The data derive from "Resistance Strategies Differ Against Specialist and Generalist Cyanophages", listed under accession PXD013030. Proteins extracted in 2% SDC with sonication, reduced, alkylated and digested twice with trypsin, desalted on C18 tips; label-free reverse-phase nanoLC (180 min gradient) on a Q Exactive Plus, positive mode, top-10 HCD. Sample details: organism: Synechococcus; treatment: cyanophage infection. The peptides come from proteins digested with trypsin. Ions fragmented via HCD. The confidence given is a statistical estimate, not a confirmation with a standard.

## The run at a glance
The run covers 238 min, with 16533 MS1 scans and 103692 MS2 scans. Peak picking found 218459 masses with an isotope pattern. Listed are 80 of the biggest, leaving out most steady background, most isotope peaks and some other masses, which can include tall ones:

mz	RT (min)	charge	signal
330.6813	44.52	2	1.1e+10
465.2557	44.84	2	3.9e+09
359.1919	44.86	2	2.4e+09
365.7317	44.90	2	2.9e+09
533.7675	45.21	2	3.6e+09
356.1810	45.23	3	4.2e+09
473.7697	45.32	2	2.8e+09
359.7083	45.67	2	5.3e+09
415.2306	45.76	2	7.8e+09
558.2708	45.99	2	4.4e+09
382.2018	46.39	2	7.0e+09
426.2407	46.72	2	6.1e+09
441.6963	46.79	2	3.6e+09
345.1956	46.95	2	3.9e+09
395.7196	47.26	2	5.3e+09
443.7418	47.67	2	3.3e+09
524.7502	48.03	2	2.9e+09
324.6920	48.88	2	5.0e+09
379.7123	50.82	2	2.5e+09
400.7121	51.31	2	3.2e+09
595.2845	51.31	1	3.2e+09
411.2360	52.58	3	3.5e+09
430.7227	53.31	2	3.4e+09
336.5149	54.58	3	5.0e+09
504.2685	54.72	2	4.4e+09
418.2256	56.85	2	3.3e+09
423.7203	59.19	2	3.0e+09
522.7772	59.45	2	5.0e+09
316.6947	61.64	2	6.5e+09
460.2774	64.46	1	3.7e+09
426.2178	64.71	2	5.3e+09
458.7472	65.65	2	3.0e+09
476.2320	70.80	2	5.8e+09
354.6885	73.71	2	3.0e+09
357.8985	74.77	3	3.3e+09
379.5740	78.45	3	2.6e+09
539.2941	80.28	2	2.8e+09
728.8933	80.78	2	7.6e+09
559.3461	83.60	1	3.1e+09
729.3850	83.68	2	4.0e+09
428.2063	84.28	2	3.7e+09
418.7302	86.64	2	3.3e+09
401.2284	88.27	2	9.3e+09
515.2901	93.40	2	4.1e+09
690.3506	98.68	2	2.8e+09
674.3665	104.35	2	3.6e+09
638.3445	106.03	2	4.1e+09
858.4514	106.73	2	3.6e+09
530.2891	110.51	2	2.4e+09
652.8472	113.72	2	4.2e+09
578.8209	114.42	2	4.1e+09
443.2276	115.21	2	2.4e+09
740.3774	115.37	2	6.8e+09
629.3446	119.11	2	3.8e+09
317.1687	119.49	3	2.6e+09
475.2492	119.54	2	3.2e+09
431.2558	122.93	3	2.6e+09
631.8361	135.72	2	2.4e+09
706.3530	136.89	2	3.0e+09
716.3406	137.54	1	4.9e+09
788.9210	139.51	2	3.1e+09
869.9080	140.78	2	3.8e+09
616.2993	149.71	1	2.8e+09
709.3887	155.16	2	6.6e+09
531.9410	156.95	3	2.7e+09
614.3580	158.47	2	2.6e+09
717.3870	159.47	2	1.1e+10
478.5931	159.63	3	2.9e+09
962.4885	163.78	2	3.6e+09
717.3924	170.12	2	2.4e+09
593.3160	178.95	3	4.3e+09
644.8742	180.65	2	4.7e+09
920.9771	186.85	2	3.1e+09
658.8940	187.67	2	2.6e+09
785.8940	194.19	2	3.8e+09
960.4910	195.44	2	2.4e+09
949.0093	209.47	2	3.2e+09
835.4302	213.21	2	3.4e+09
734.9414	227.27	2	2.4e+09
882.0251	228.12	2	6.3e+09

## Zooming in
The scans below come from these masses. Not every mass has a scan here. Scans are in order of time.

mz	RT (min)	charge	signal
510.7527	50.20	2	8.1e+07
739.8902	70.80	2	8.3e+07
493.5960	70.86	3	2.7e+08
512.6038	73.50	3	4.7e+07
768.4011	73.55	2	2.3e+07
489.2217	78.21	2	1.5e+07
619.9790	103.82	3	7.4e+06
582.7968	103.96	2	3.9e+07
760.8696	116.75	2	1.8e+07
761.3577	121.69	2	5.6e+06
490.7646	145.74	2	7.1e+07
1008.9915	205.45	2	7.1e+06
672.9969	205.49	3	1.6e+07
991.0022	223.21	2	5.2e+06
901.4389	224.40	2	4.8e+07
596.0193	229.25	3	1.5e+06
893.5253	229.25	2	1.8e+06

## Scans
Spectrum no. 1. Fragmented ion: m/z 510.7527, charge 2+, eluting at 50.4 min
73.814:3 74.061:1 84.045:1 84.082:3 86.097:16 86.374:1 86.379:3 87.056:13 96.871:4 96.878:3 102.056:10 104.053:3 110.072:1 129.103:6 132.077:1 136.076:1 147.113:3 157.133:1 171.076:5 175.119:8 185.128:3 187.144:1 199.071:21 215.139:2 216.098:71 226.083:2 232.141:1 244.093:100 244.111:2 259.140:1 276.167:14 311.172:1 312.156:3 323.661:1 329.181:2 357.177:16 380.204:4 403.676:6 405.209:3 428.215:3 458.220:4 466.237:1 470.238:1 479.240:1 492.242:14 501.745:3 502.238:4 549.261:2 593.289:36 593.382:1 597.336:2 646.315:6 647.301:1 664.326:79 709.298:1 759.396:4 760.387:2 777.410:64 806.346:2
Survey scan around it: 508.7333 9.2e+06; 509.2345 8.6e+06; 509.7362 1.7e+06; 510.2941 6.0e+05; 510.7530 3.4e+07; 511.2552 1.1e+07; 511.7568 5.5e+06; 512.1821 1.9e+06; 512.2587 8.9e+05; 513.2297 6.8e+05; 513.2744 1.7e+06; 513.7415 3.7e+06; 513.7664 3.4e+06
Likeliest peptide: (cam)-GEIATSETR, probability 60%; GE(cam)IATSETR, probability 10%; other, probability 30%
Too few site-determining ions to place the modification firmly.
Marked peaks (first sequence): 175.12 -> y1; 276.17 -> y2; 405.21 -> y3; 492.24 -> y4; 593.29 -> y5; 664.33 -> y6; 777.41 -> y7; 244.09 -> b2; 357.18 -> b3; 428.22 -> b4; 259.14 -> y2-NH3; 646.32 -> y6-H2O; 647.30 -> y6-NH3; 323.66 -> y6-H2O++; 759.40 -> y7-H2O; 760.39 -> y7-NH3; 380.20 -> y7-H2O++; 226.08 -> b2-H2O; 87.06 -> a1; 216.10 -> a2; 329.18 -> a3; 501.75 -> parent-H2O++; 502.24 -> parent-NH3++; 157.13 -> IA-CO internal; 185.13 -> IA internal; 74.06 -> imm T; 84.05 -> imm E-H2O; 86.10 -> imm L/I; 102.06 -> imm E

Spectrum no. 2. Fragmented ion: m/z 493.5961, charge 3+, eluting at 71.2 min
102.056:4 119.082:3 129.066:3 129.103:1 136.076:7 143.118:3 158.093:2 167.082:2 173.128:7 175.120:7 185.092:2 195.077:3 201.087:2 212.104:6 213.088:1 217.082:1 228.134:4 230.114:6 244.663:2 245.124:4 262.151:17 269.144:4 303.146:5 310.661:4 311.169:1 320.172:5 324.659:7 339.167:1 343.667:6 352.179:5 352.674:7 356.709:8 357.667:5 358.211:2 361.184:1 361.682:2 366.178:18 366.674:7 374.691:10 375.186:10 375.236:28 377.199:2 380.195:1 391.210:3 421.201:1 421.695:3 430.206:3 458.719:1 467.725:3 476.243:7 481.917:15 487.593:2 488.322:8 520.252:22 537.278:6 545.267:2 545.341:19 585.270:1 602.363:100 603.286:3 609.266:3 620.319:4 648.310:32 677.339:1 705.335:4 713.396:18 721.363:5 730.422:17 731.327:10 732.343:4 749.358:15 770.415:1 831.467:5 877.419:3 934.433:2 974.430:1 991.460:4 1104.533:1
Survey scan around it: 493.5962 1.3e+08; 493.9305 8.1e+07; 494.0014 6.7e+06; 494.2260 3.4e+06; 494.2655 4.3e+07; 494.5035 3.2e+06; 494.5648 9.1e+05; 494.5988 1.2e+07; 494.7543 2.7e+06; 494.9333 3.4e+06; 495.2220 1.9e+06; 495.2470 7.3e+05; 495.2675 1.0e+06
Likeliest peptide: YRAEQTQGGLISR, probability 99%
Marked peaks: 175.12 -> y1; 262.15 -> y2; 375.24 -> y3; 488.32 -> y4; 244.66 -> y4++; 545.34 -> y5; 602.36 -> y6; 730.42 -> y7; 831.47 -> y8; 320.17 -> b2; 391.21 -> b3; 520.25 -> b4; 648.31 -> b5; 324.66 -> b5++; 749.36 -> b6; 375.19 -> b6++; 877.42 -> b7; 934.43 -> b8; 467.73 -> b8++; 991.46 -> b9; 158.09 -> y1-NH3; 245.12 -> y2-NH3; 358.21 -> y3-NH3; 713.40 -> y7-NH3; 356.71 -> y7-H2O++; 303.15 -> b2-NH3; 366.18 -> b6-H2O++; 366.67 -> b6-NH3++; 430.21 -> b7-H2O++; 458.72 -> b8-H2O++; 974.43 -> b9-NH3; 620.32 -> a5; 721.36 -> a6; 487.59 -> parent-H2O+++; 201.09 -> AE internal; 212.10 -> QT-H2O internal; 228.13 -> GGL internal; 230.11 -> QT internal; 102.06 -> imm E; 136.08 -> imm Y

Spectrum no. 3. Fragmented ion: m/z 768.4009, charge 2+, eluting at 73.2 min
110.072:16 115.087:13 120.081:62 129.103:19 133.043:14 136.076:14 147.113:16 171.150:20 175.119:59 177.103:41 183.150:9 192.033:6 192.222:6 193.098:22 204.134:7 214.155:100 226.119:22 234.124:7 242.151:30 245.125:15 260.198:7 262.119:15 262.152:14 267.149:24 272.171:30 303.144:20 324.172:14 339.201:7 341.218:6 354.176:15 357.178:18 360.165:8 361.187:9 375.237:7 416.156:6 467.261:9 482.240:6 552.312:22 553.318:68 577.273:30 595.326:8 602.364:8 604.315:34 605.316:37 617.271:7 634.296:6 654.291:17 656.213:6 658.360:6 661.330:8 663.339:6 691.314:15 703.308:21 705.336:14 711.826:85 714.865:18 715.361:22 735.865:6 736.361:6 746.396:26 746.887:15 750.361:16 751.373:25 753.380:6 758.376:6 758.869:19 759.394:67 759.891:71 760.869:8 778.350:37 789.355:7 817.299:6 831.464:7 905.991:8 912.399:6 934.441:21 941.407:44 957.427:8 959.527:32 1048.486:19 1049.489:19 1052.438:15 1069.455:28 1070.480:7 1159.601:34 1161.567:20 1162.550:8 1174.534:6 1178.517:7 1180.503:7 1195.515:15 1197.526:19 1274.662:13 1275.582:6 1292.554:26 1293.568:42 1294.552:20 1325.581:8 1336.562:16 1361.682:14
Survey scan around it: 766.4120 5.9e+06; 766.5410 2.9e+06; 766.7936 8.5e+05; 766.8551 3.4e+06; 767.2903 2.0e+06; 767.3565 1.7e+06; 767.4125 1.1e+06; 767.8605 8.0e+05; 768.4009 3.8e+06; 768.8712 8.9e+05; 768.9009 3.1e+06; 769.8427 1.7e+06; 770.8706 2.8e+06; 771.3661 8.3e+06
Likeliest peptide: (cam)-YRAEQTQGGLISR, probability 45%; other, probability 55%
Marked peaks: 175.12 -> y1; 262.15 -> y2; 375.24 -> y3; 602.36 -> y6; 831.46 -> y8; 959.53 -> y9; 1159.60 -> y11; 658.36 -> y12++; 577.27 -> b4; 705.34 -> b5; 934.44 -> b7; 1048.49 -> b9; 1161.57 -> b10; 1274.66 -> b11; 1361.68 -> b12; 245.13 -> y2-NH3; 360.17 -> b2-NH3; 789.36 -> b6-NH3; 193.10 -> a1; 759.39 -> parent-H2O++; 759.89 -> parent-NH3++; 341.22 -> GGLI internal; 136.08 -> imm Y; 1049.49 -> b9 isotope

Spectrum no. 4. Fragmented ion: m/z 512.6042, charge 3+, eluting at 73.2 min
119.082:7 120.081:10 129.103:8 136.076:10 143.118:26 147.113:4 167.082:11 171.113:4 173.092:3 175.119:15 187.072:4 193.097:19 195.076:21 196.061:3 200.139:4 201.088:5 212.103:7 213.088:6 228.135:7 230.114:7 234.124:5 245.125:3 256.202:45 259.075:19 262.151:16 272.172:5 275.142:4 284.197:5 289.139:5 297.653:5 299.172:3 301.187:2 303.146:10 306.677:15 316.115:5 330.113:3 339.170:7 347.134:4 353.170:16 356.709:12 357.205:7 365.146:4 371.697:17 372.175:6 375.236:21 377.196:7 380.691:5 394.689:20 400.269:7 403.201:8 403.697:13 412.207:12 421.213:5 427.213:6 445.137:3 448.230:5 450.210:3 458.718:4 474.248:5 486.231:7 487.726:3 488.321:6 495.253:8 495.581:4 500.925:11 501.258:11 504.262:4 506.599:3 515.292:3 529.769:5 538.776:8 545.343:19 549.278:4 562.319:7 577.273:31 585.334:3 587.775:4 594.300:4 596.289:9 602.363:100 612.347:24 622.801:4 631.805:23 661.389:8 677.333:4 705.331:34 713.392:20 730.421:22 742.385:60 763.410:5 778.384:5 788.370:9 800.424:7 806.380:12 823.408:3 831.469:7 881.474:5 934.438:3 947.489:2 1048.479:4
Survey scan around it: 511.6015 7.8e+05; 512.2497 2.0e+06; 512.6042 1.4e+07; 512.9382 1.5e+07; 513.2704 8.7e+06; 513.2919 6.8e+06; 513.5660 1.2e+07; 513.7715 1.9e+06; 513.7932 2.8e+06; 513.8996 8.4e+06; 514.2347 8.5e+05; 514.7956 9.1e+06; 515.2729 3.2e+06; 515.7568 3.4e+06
Relative to scan 2, the neutral mass is about 57.02 Da heavier. The peaks in common include scan 2's y1, y2, y3, y4, y5, y6, y7 and y8. Shifted by that mass, divided by the ion's charge: scan 2's b2 to 377.20, b3 to 448.23, b4 to 577.27, b5 to 705.33, b5++ to 353.17.
Likeliest peptide: (cam)-YRAEQTQGGLISR, probability 70%; other, probability 30%
Marked peaks: 175.12 -> y1; 262.15 -> y2; 375.24 -> y3; 488.32 -> y4; 545.34 -> y5; 602.36 -> y6; 730.42 -> y7; 831.47 -> y8; 377.20 -> b2; 448.23 -> b3; 577.27 -> b4; 289.14 -> b4++; 705.33 -> b5; 353.17 -> b5++; 806.38 -> b6; 403.70 -> b6++; 934.44 -> b7; 1048.48 -> b9; 245.13 -> y2-NH3; 585.33 -> y6-NH3; 713.39 -> y7-NH3; 356.71 -> y7-H2O++; 357.21 -> y7-NH3++; 788.37 -> b6-H2O; 394.69 -> b6-H2O++; 458.72 -> b7-H2O++; 487.73 -> b8-NH3++; 193.10 -> a1; 549.28 -> a4; 677.33 -> a5; 778.38 -> a6; 506.60 -> parent-H2O+++; 143.12 -> GL-CO internal; 171.11 -> GL internal; 173.09 -> AE-CO internal; 201.09 -> AE internal; 212.10 -> QT-H2O internal; 228.14 -> GGL internal; 230.11 -> QT internal; 284.20 -> GLI internal; 136.08 -> imm Y

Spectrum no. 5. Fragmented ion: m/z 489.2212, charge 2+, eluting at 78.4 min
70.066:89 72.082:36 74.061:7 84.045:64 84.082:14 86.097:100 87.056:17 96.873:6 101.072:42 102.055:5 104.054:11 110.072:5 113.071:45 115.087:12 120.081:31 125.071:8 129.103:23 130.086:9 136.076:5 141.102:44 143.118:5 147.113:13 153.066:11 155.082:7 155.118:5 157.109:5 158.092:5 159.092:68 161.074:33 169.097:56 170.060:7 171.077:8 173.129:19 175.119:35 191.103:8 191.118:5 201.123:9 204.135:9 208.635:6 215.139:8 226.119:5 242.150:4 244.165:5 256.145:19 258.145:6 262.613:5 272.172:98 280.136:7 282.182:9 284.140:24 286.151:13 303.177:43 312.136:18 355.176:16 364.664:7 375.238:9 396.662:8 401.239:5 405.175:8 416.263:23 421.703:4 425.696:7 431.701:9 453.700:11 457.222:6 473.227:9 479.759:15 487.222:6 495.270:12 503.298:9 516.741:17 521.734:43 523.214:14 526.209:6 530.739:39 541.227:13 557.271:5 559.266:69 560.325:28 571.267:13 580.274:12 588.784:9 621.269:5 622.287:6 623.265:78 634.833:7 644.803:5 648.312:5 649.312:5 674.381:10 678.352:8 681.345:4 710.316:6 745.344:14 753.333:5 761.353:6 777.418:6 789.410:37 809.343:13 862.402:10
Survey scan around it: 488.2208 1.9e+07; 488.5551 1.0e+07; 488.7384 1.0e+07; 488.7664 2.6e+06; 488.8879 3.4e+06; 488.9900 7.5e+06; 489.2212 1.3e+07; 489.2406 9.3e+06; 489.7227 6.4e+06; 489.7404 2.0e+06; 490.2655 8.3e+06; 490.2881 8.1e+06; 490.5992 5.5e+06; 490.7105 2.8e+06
Likeliest peptide: APWPGM(ox)M(ox)R, probability 98%
Marked peaks: 175.12 -> y1; 526.21 -> y4; 623.27 -> y5; 312.14 -> y5++; 809.34 -> y6; 405.18 -> y6++; 453.70 -> y7++; 169.10 -> b2; 355.18 -> b3; 157.11 -> y1-H2O; 158.09 -> y1-NH3; 559.27 -> y5-CH4SO; 280.14 -> y5-CH4SO++; 745.34 -> y6-CH4SO; 396.66 -> y6-NH3++; 421.70 -> y7-CH4SO++; 141.10 -> a2; 457.22 -> parent-CH4SO++; 70.07 -> imm P; 104.05 -> imm M; 159.09 -> imm W

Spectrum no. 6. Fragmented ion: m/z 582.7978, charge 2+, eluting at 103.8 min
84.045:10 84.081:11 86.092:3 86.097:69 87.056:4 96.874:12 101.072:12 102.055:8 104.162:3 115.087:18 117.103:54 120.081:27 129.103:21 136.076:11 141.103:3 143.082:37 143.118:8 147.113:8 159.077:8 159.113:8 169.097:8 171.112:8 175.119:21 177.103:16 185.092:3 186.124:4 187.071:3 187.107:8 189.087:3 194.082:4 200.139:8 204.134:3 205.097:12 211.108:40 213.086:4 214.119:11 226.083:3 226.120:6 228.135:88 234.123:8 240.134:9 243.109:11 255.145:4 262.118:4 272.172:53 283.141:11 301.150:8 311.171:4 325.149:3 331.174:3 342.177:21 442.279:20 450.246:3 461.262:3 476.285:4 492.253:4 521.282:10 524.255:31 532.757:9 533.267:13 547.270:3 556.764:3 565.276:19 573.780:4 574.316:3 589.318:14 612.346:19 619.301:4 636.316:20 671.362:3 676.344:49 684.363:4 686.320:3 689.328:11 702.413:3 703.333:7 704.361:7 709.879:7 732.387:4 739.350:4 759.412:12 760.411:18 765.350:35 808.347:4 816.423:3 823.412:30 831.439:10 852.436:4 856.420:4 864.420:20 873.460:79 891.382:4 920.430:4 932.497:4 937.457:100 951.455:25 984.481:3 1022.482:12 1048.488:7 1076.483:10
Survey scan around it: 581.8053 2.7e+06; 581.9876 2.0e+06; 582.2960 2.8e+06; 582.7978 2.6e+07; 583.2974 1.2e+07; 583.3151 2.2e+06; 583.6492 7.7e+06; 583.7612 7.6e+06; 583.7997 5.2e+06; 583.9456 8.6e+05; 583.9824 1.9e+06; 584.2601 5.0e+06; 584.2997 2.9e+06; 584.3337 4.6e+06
Likeliest peptide: VQNFSM(ox)GLPR, probability 99%
Marked peaks: 175.12 -> y1; 272.17 -> y2; 442.28 -> y4; 589.32 -> y5; 676.34 -> y6; 823.41 -> y7; 937.46 -> y8; 533.27 -> y9++; 228.14 -> b2; 342.18 -> b3; 255.15 -> y2-NH3; 612.35 -> y6-CH4SO; 759.41 -> y7-CH4SO; 873.46 -> y8-CH4SO; 920.43 -> y8-NH3; 1048.49 -> y9-NH3; 524.26 -> y9-H2O++; 211.11 -> b2-NH3; 325.15 -> b3-NH3; 200.14 -> a2; 143.12 -> GL-CO internal; 171.11 -> GL internal; 234.12 -> NF-CO internal; 243.11 -> QN internal; 262.12 -> NF internal; 84.05 -> imm Q-NH3; 86.10 -> imm L/I; 87.06 -> imm N; 101.07 -> imm Q; 120.08 -> imm F

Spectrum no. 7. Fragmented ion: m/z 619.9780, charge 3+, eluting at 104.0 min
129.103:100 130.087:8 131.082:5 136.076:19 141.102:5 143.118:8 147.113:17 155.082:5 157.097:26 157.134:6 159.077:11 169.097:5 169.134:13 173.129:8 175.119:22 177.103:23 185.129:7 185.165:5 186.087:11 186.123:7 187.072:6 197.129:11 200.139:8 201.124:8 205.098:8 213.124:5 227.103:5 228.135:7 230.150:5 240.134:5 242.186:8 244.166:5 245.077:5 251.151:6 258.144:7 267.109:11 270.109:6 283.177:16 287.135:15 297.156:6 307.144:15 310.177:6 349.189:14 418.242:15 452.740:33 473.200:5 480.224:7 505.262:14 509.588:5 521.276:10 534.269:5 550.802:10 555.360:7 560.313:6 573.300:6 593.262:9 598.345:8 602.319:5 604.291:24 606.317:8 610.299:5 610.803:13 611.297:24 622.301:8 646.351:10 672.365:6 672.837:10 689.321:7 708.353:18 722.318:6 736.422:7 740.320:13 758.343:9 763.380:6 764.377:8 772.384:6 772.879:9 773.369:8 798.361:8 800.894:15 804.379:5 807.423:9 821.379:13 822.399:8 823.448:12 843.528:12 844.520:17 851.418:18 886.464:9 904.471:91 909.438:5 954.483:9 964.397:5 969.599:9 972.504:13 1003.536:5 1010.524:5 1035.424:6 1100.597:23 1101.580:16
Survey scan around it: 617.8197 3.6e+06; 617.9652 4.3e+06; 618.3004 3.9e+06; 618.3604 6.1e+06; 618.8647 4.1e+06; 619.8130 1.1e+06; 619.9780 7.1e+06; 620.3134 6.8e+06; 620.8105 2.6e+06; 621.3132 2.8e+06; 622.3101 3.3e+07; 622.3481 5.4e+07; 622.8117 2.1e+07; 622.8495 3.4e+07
Likeliest peptide: GVTGQADEPVPGKW(ox)IC(cam)K, probability 70%; other, probability 30%
Marked peaks: 147.11 -> y1; 307.14 -> y2; 622.30 -> y4; 807.42 -> y6; 904.47 -> y7; 452.74 -> y7++; 1003.54 -> y8; 1100.60 -> y9; 550.80 -> y9++; 672.84 -> y11++; 708.35 -> y12++; 772.38 -> y13++; 800.89 -> y14++; 534.27 -> y14+++; 851.42 -> y15++; 157.10 -> b2; 258.14 -> b3; 130.09 -> y1-NH3; 604.29 -> y4-H2O; 606.32 -> y10-H2O++; 763.38 -> y13-H2O++; 240.13 -> b3-H2O; 297.16 -> b4-H2O; 740.32 -> b8-H2O; 610.30 -> b13-NH3++; 129.10 -> a2; 230.15 -> a3; 131.08 -> TG-CO internal; 155.08 -> PG internal; 159.08 -> TG internal; 169.13 -> PV-CO internal; 173.13 -> VT-CO internal; 186.09 -> GQ internal; 186.12 -> GK internal; 187.07 -> AD internal; 197.13 -> PV internal; 201.12 -> VT internal; 227.10 -> EP internal; 245.08 -> DE internal; 283.18 -> PGK internal; 287.14 -> TGQ internal; 772.88 -> y13++ isotope

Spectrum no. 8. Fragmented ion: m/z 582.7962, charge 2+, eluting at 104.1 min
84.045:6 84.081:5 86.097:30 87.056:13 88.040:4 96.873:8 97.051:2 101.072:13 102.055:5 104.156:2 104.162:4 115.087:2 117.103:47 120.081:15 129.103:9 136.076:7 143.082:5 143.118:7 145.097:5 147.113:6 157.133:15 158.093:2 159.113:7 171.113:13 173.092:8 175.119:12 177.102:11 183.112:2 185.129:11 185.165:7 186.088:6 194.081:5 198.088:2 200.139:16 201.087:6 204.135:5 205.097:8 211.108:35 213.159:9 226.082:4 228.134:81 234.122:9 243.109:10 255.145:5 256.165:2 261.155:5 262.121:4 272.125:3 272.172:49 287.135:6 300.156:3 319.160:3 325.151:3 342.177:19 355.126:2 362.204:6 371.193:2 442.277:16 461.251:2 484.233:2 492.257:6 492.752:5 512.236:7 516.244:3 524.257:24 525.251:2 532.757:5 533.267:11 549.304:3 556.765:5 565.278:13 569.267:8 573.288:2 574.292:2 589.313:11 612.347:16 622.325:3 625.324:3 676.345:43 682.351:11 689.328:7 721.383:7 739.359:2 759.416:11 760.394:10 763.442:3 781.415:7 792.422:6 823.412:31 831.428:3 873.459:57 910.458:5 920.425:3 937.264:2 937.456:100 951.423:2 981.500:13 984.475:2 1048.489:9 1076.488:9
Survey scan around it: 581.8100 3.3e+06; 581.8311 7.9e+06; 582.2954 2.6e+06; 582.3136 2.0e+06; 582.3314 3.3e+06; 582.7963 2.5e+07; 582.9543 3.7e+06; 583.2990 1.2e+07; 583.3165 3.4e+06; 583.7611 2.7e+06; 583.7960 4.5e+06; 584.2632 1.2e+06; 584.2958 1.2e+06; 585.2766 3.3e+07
Same precursor as scan 6 and at about the same time. The peaks in common include scan 6's b3, y1, y2, y4, y5, y6, y7 and y8.
Likeliest peptide: VQNFSM(ox)GLPR, probability 99%
Marked peaks: 175.12 -> y1; 272.17 -> y2; 442.28 -> y4; 589.31 -> y5; 676.35 -> y6; 823.41 -> y7; 937.46 -> y8; 228.13 -> b2; 342.18 -> b3; 158.09 -> y1-NH3; 255.15 -> y2-NH3; 612.35 -> y6-CH4SO; 759.42 -> y7-CH4SO; 873.46 -> y8-CH4SO; 920.43 -> y8-NH3; 1048.49 -> y9-NH3; 524.26 -> y9-H2O++; 211.11 -> b2-NH3; 325.15 -> b3-NH3; 200.14 -> a2; 143.12 -> GL-CO internal; 171.11 -> GL internal; 234.12 -> NF-CO internal; 243.11 -> QN internal; 262.12 -> NF internal; 84.05 -> imm Q-NH3; 86.10 -> imm L/I; 87.06 -> imm N; 101.07 -> imm Q; 120.08 -> imm F

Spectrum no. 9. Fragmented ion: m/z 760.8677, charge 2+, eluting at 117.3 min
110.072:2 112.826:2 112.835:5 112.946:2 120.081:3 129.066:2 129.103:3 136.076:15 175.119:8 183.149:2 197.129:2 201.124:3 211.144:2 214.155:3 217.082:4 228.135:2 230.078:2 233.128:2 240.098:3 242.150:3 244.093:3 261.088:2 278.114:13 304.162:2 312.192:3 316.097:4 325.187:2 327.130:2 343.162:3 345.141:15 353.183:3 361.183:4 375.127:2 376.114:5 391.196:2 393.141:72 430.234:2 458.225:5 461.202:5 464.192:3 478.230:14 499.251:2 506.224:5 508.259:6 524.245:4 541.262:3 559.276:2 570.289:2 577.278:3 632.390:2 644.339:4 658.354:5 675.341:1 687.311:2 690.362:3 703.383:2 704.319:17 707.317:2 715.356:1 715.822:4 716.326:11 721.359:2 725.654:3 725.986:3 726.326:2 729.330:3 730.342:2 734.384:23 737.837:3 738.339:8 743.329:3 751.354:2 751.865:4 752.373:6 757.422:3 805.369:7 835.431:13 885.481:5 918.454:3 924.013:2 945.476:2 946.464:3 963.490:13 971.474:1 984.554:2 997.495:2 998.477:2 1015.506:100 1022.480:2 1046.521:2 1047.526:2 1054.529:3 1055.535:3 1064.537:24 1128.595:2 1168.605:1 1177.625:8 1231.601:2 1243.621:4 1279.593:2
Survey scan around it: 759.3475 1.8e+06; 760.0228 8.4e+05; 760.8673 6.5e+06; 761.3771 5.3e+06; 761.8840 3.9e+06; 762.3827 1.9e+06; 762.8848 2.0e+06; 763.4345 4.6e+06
Likeliest peptide: YNDIPLTPSESER, probability 98%
Marked peaks: 175.12 -> y1; 304.16 -> y2; 391.20 -> y3; 704.32 -> y6; 805.37 -> y7; 918.45 -> y8; 1015.51 -> y9; 508.26 -> y9++; 1128.60 -> y10; 1243.62 -> y11; 278.11 -> b2; 393.14 -> b3; 506.22 -> b4; 997.50 -> y9-H2O; 998.48 -> y9-NH3; 499.25 -> y9-H2O++; 261.09 -> b2-NH3; 375.13 -> b3-H2O; 376.11 -> b3-NH3; 478.23 -> a4; 751.87 -> parent-H2O++; 183.15 -> IP-CO internal; 211.14 -> IP internal; 230.08 -> ND internal; 312.19 -> PLT internal; 343.16 -> NDI internal; 136.08 -> imm Y; 752.37 -> parent-H2O++ isotope
Another precursor seems to contribute: TDQLTQTPLYGER, charge 2, m/z 761.38; its peaks: 217.08 -> b2; 345.14 -> b3; 361.18 -> y3; 458.23 -> b4; 524.25 -> y4; 559.28 -> b5; 734.38 -> y6; 835.43 -> y7; 963.49 -> y8; 1064.54 -> y9; 1177.63 -> y10

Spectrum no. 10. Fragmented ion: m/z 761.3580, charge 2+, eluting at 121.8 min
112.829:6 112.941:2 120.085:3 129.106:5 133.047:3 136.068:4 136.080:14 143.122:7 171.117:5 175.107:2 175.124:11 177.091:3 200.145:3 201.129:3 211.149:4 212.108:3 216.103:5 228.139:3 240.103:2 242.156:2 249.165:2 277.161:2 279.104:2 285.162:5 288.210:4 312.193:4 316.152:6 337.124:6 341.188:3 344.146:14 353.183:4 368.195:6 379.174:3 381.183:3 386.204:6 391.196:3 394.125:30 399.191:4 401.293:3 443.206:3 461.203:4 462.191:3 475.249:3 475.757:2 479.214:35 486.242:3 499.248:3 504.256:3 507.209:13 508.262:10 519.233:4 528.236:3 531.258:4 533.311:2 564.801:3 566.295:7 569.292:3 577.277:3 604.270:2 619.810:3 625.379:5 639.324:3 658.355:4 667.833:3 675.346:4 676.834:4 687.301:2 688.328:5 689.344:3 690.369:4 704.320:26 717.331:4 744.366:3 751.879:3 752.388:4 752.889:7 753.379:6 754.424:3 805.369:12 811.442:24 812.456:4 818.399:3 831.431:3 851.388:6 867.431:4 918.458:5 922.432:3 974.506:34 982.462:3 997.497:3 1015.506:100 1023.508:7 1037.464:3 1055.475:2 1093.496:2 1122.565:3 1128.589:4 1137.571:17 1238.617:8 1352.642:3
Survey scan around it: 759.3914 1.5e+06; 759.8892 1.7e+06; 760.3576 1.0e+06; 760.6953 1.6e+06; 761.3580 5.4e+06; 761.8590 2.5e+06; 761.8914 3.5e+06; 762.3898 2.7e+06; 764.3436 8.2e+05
Relative to scan 9, this peptide measures about 0.98 Da heavier. Shared peaks include that scan's y3, y6, y7, y8, y9, y9++ and y10. Moved by the same mass: that scan's b3 to 394.13, b4 to 507.21.
Likeliest peptide: YN(deam)DIPLTPSESER, probability 98%
Marked peaks: 391.20 -> y3; 704.32 -> y6; 805.37 -> y7; 918.46 -> y8; 1015.51 -> y9; 508.26 -> y9++; 1128.59 -> y10; 564.80 -> y10++; 394.13 -> b3; 507.21 -> b4; 604.27 -> b5; 818.40 -> b7; 687.30 -> y6-NH3; 344.15 -> y6-NH3++; 997.50 -> y9-H2O; 499.25 -> y9-H2O++; 479.21 -> a4; 312.19 -> PLT internal

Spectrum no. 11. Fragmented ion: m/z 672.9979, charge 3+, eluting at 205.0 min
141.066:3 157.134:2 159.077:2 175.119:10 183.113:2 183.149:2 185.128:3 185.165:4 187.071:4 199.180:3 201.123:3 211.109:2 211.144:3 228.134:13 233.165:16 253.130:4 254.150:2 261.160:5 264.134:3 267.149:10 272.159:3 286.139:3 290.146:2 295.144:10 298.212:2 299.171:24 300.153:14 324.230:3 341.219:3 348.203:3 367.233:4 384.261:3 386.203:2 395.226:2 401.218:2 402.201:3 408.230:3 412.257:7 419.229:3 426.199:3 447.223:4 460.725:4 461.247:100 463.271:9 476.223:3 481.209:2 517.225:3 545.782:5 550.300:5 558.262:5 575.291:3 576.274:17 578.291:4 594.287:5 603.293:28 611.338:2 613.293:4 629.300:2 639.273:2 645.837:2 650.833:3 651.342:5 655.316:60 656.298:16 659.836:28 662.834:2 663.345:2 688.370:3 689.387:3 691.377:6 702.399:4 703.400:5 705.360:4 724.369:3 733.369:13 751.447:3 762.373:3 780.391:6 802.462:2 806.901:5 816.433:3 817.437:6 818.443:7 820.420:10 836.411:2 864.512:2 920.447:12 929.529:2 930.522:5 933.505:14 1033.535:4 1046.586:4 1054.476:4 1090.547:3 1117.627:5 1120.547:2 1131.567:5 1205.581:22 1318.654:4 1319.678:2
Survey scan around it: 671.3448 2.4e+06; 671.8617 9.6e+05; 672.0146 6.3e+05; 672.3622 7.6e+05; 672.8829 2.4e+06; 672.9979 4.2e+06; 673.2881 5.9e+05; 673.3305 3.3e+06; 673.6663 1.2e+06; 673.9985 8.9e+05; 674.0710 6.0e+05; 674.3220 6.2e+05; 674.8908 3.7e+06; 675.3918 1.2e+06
Likeliest peptide: unassigned

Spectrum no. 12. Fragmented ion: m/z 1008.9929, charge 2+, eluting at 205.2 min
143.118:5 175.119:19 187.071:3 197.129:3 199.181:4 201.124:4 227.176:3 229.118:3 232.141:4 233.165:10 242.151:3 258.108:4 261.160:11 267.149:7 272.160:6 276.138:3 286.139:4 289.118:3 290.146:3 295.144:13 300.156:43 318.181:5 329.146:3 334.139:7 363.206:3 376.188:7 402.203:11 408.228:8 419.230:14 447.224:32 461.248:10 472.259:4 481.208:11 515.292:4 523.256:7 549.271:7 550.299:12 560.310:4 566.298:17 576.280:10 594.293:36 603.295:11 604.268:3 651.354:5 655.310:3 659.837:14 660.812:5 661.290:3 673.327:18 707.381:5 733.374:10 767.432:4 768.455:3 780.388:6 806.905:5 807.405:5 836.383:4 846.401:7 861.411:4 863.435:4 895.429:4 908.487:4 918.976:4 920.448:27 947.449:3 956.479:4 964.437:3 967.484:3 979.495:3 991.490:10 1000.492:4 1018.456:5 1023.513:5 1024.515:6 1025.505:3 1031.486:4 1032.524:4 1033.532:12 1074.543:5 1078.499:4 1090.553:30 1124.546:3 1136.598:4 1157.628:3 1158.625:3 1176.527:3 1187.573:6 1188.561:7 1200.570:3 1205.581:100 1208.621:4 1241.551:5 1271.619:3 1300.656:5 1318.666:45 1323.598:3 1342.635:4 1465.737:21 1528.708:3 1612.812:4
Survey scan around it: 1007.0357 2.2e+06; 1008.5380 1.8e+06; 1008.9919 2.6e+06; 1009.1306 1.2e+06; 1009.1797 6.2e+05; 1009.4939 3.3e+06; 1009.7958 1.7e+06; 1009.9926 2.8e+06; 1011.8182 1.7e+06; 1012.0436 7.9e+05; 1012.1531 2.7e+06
Likeliest peptide: unidentified

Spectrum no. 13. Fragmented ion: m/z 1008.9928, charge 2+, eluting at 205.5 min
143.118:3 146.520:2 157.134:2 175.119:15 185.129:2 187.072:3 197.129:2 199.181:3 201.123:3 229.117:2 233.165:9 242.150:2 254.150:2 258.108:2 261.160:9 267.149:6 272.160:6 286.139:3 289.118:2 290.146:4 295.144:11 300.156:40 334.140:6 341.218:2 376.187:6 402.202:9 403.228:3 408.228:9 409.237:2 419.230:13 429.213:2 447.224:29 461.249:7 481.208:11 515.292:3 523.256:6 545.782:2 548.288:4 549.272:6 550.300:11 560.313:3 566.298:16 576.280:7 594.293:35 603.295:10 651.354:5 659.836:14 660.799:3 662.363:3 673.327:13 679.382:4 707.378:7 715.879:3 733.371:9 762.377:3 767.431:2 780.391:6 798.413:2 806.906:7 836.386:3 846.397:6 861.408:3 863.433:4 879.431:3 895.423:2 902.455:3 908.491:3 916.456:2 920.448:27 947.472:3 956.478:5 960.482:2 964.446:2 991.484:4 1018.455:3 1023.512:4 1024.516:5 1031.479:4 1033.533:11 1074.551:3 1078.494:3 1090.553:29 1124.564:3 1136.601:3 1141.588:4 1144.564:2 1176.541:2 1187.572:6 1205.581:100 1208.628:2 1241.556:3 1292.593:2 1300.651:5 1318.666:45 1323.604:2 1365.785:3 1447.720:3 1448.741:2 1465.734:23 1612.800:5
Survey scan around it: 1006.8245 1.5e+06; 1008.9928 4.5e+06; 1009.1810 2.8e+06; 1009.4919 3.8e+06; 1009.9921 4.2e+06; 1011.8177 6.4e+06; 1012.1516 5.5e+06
Likeliest peptide: unidentified

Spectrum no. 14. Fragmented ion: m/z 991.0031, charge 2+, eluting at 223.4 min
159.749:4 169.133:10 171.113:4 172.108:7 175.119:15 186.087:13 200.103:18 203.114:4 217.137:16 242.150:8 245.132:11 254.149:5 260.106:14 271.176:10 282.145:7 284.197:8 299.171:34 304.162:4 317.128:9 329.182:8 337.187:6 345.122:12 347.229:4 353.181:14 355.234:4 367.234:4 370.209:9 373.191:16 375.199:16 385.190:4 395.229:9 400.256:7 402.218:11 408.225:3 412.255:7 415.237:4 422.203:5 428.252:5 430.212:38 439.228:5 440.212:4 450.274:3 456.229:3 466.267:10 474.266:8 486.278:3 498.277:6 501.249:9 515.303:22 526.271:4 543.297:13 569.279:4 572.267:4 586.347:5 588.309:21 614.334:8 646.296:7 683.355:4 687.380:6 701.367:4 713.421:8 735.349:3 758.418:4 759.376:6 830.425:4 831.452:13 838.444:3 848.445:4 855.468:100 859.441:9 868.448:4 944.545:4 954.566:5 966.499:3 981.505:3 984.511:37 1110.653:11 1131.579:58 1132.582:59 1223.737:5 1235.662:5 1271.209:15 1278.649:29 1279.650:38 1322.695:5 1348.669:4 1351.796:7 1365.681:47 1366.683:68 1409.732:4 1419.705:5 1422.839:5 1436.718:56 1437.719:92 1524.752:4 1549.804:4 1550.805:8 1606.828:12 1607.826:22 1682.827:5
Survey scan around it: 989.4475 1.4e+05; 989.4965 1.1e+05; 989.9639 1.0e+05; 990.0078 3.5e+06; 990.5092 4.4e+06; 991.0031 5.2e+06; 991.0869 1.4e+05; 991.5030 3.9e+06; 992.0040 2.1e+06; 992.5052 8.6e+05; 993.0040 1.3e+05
Likeliest peptide: unknown
A peptide near this m/z would explain some peaks: LMQGIASFFEPAVNVAER, charge 2, m/z 990.01; its peaks: 175.12 -> y1; 245.13 -> b2; 304.16 -> y2; 373.19 -> b3; 375.20 -> y3; 430.21 -> b4; 474.27 -> y4; 543.30 -> b5; 588.31 -> y5; 614.33 -> b6; 687.38 -> y6; 701.37 -> b7; 758.42 -> y7; 855.47 -> y8; 984.51 -> y9; 1131.58 -> y10; 1278.65 -> y11; 1365.68 -> y12; 1436.72 -> y13; 1549.80 -> y14; 1606.83 -> y15

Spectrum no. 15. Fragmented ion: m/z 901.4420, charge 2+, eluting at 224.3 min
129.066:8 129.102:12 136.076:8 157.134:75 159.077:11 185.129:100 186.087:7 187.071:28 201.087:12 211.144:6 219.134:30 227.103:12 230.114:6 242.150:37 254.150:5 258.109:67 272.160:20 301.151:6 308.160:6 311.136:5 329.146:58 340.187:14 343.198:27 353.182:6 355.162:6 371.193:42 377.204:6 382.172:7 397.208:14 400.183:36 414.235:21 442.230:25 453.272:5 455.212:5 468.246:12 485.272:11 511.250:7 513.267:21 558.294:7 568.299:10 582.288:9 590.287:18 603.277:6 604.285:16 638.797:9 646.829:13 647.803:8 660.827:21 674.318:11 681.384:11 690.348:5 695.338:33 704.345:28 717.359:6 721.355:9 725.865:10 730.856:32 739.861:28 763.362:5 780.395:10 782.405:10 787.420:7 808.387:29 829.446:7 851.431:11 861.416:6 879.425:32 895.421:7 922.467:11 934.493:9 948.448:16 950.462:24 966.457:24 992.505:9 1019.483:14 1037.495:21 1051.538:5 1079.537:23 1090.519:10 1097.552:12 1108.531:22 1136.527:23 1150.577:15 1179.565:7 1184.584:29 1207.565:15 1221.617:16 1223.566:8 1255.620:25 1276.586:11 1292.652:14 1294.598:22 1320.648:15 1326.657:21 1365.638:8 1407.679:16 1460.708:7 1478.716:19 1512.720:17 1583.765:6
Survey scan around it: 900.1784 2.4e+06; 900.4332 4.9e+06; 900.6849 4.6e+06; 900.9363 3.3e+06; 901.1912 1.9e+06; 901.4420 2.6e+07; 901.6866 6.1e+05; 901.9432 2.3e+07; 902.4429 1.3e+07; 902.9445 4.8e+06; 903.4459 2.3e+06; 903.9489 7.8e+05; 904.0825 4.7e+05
Likeliest peptide: not identified

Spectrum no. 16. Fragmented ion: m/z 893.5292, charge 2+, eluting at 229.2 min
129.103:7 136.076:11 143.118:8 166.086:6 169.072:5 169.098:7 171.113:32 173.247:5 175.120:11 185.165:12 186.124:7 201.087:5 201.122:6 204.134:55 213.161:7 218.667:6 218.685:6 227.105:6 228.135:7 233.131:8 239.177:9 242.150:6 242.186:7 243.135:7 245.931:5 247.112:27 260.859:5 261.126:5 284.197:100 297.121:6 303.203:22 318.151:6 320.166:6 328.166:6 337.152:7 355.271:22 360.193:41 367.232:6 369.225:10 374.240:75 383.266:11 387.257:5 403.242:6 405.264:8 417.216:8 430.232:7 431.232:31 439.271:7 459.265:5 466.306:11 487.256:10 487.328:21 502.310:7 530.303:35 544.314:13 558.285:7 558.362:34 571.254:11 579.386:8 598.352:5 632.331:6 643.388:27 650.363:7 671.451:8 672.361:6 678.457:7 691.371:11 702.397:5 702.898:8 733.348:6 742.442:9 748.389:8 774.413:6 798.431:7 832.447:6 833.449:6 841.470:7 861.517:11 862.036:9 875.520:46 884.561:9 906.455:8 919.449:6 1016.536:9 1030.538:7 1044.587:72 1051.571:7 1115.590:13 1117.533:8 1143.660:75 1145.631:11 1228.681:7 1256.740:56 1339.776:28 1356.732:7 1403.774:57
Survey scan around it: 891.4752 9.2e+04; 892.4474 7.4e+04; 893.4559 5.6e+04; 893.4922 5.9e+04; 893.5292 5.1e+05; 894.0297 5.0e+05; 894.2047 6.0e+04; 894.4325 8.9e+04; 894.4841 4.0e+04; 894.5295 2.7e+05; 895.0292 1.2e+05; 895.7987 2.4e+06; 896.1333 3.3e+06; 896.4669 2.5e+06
Likeliest peptide: VALVM(ox)IVC(cam)NVIAIAVGK, probability 90%
Marked peaks: 204.13 -> y2; 303.20 -> y3; 374.24 -> y4; 487.33 -> y5; 558.36 -> y6; 671.45 -> y7; 884.56 -> y9; 1044.59 -> y10; 1143.66 -> y11; 1256.74 -> y12; 1403.77 -> y13; 702.40 -> y13++; 171.11 -> b2; 284.20 -> b3; 383.27 -> b4; 530.30 -> b5; 643.39 -> b6; 1016.54 -> b9; 1115.59 -> b10; 1228.68 -> b11; 129.10 -> y1-H2O; 186.12 -> y2-H2O; 1339.78 -> y13-CH4SO; 466.31 -> b5-CH4SO; 579.39 -> b6-CH4SO; 678.46 -> b7-CH4SO; 143.12 -> a2; 355.27 -> a4; 502.31 -> a5; 861.52 -> parent-CH4SO++; 185.17 -> LV-CO internal; 213.16 -> LV internal; 228.14 -> AVG internal; 233.13 -> M(ox)I-CO internal; 247.11 -> VM(ox) internal; 261.13 -> M(ox)I internal; 360.19 -> LVM(ox) internal; 431.23 -> ALVM(ox) internal; 459.27 -> VM(ox)IV internal; 702.90 -> y13++ isotope

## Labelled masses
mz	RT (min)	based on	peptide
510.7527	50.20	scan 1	(cam)-GEIATSETR (uncertain)
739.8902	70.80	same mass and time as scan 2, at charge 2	YRAEQTQGGLISR
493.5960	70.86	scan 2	YRAEQTQGGLISR
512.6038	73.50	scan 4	(cam)-YRAEQTQGGLISR (uncertain)
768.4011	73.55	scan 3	(cam)-YRAEQTQGGLISR (only a guess)
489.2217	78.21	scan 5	APWPGM(ox)M(ox)R
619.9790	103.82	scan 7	GVTGQADEPVPGKW(ox)IC(cam)K (uncertain)
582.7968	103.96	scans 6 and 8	VQNFSM(ox)GLPR
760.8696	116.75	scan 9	YNDIPLTPSESER
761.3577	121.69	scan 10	YN(deam)DIPLTPSESER
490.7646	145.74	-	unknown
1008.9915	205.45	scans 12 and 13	unknown
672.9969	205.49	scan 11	unknown
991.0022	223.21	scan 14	unknown
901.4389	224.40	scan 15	unknown
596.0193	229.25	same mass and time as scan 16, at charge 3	VALVM(ox)IVC(cam)NVIAIAVGK
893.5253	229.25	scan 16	VALVM(ox)IVC(cam)NVIAIAVGK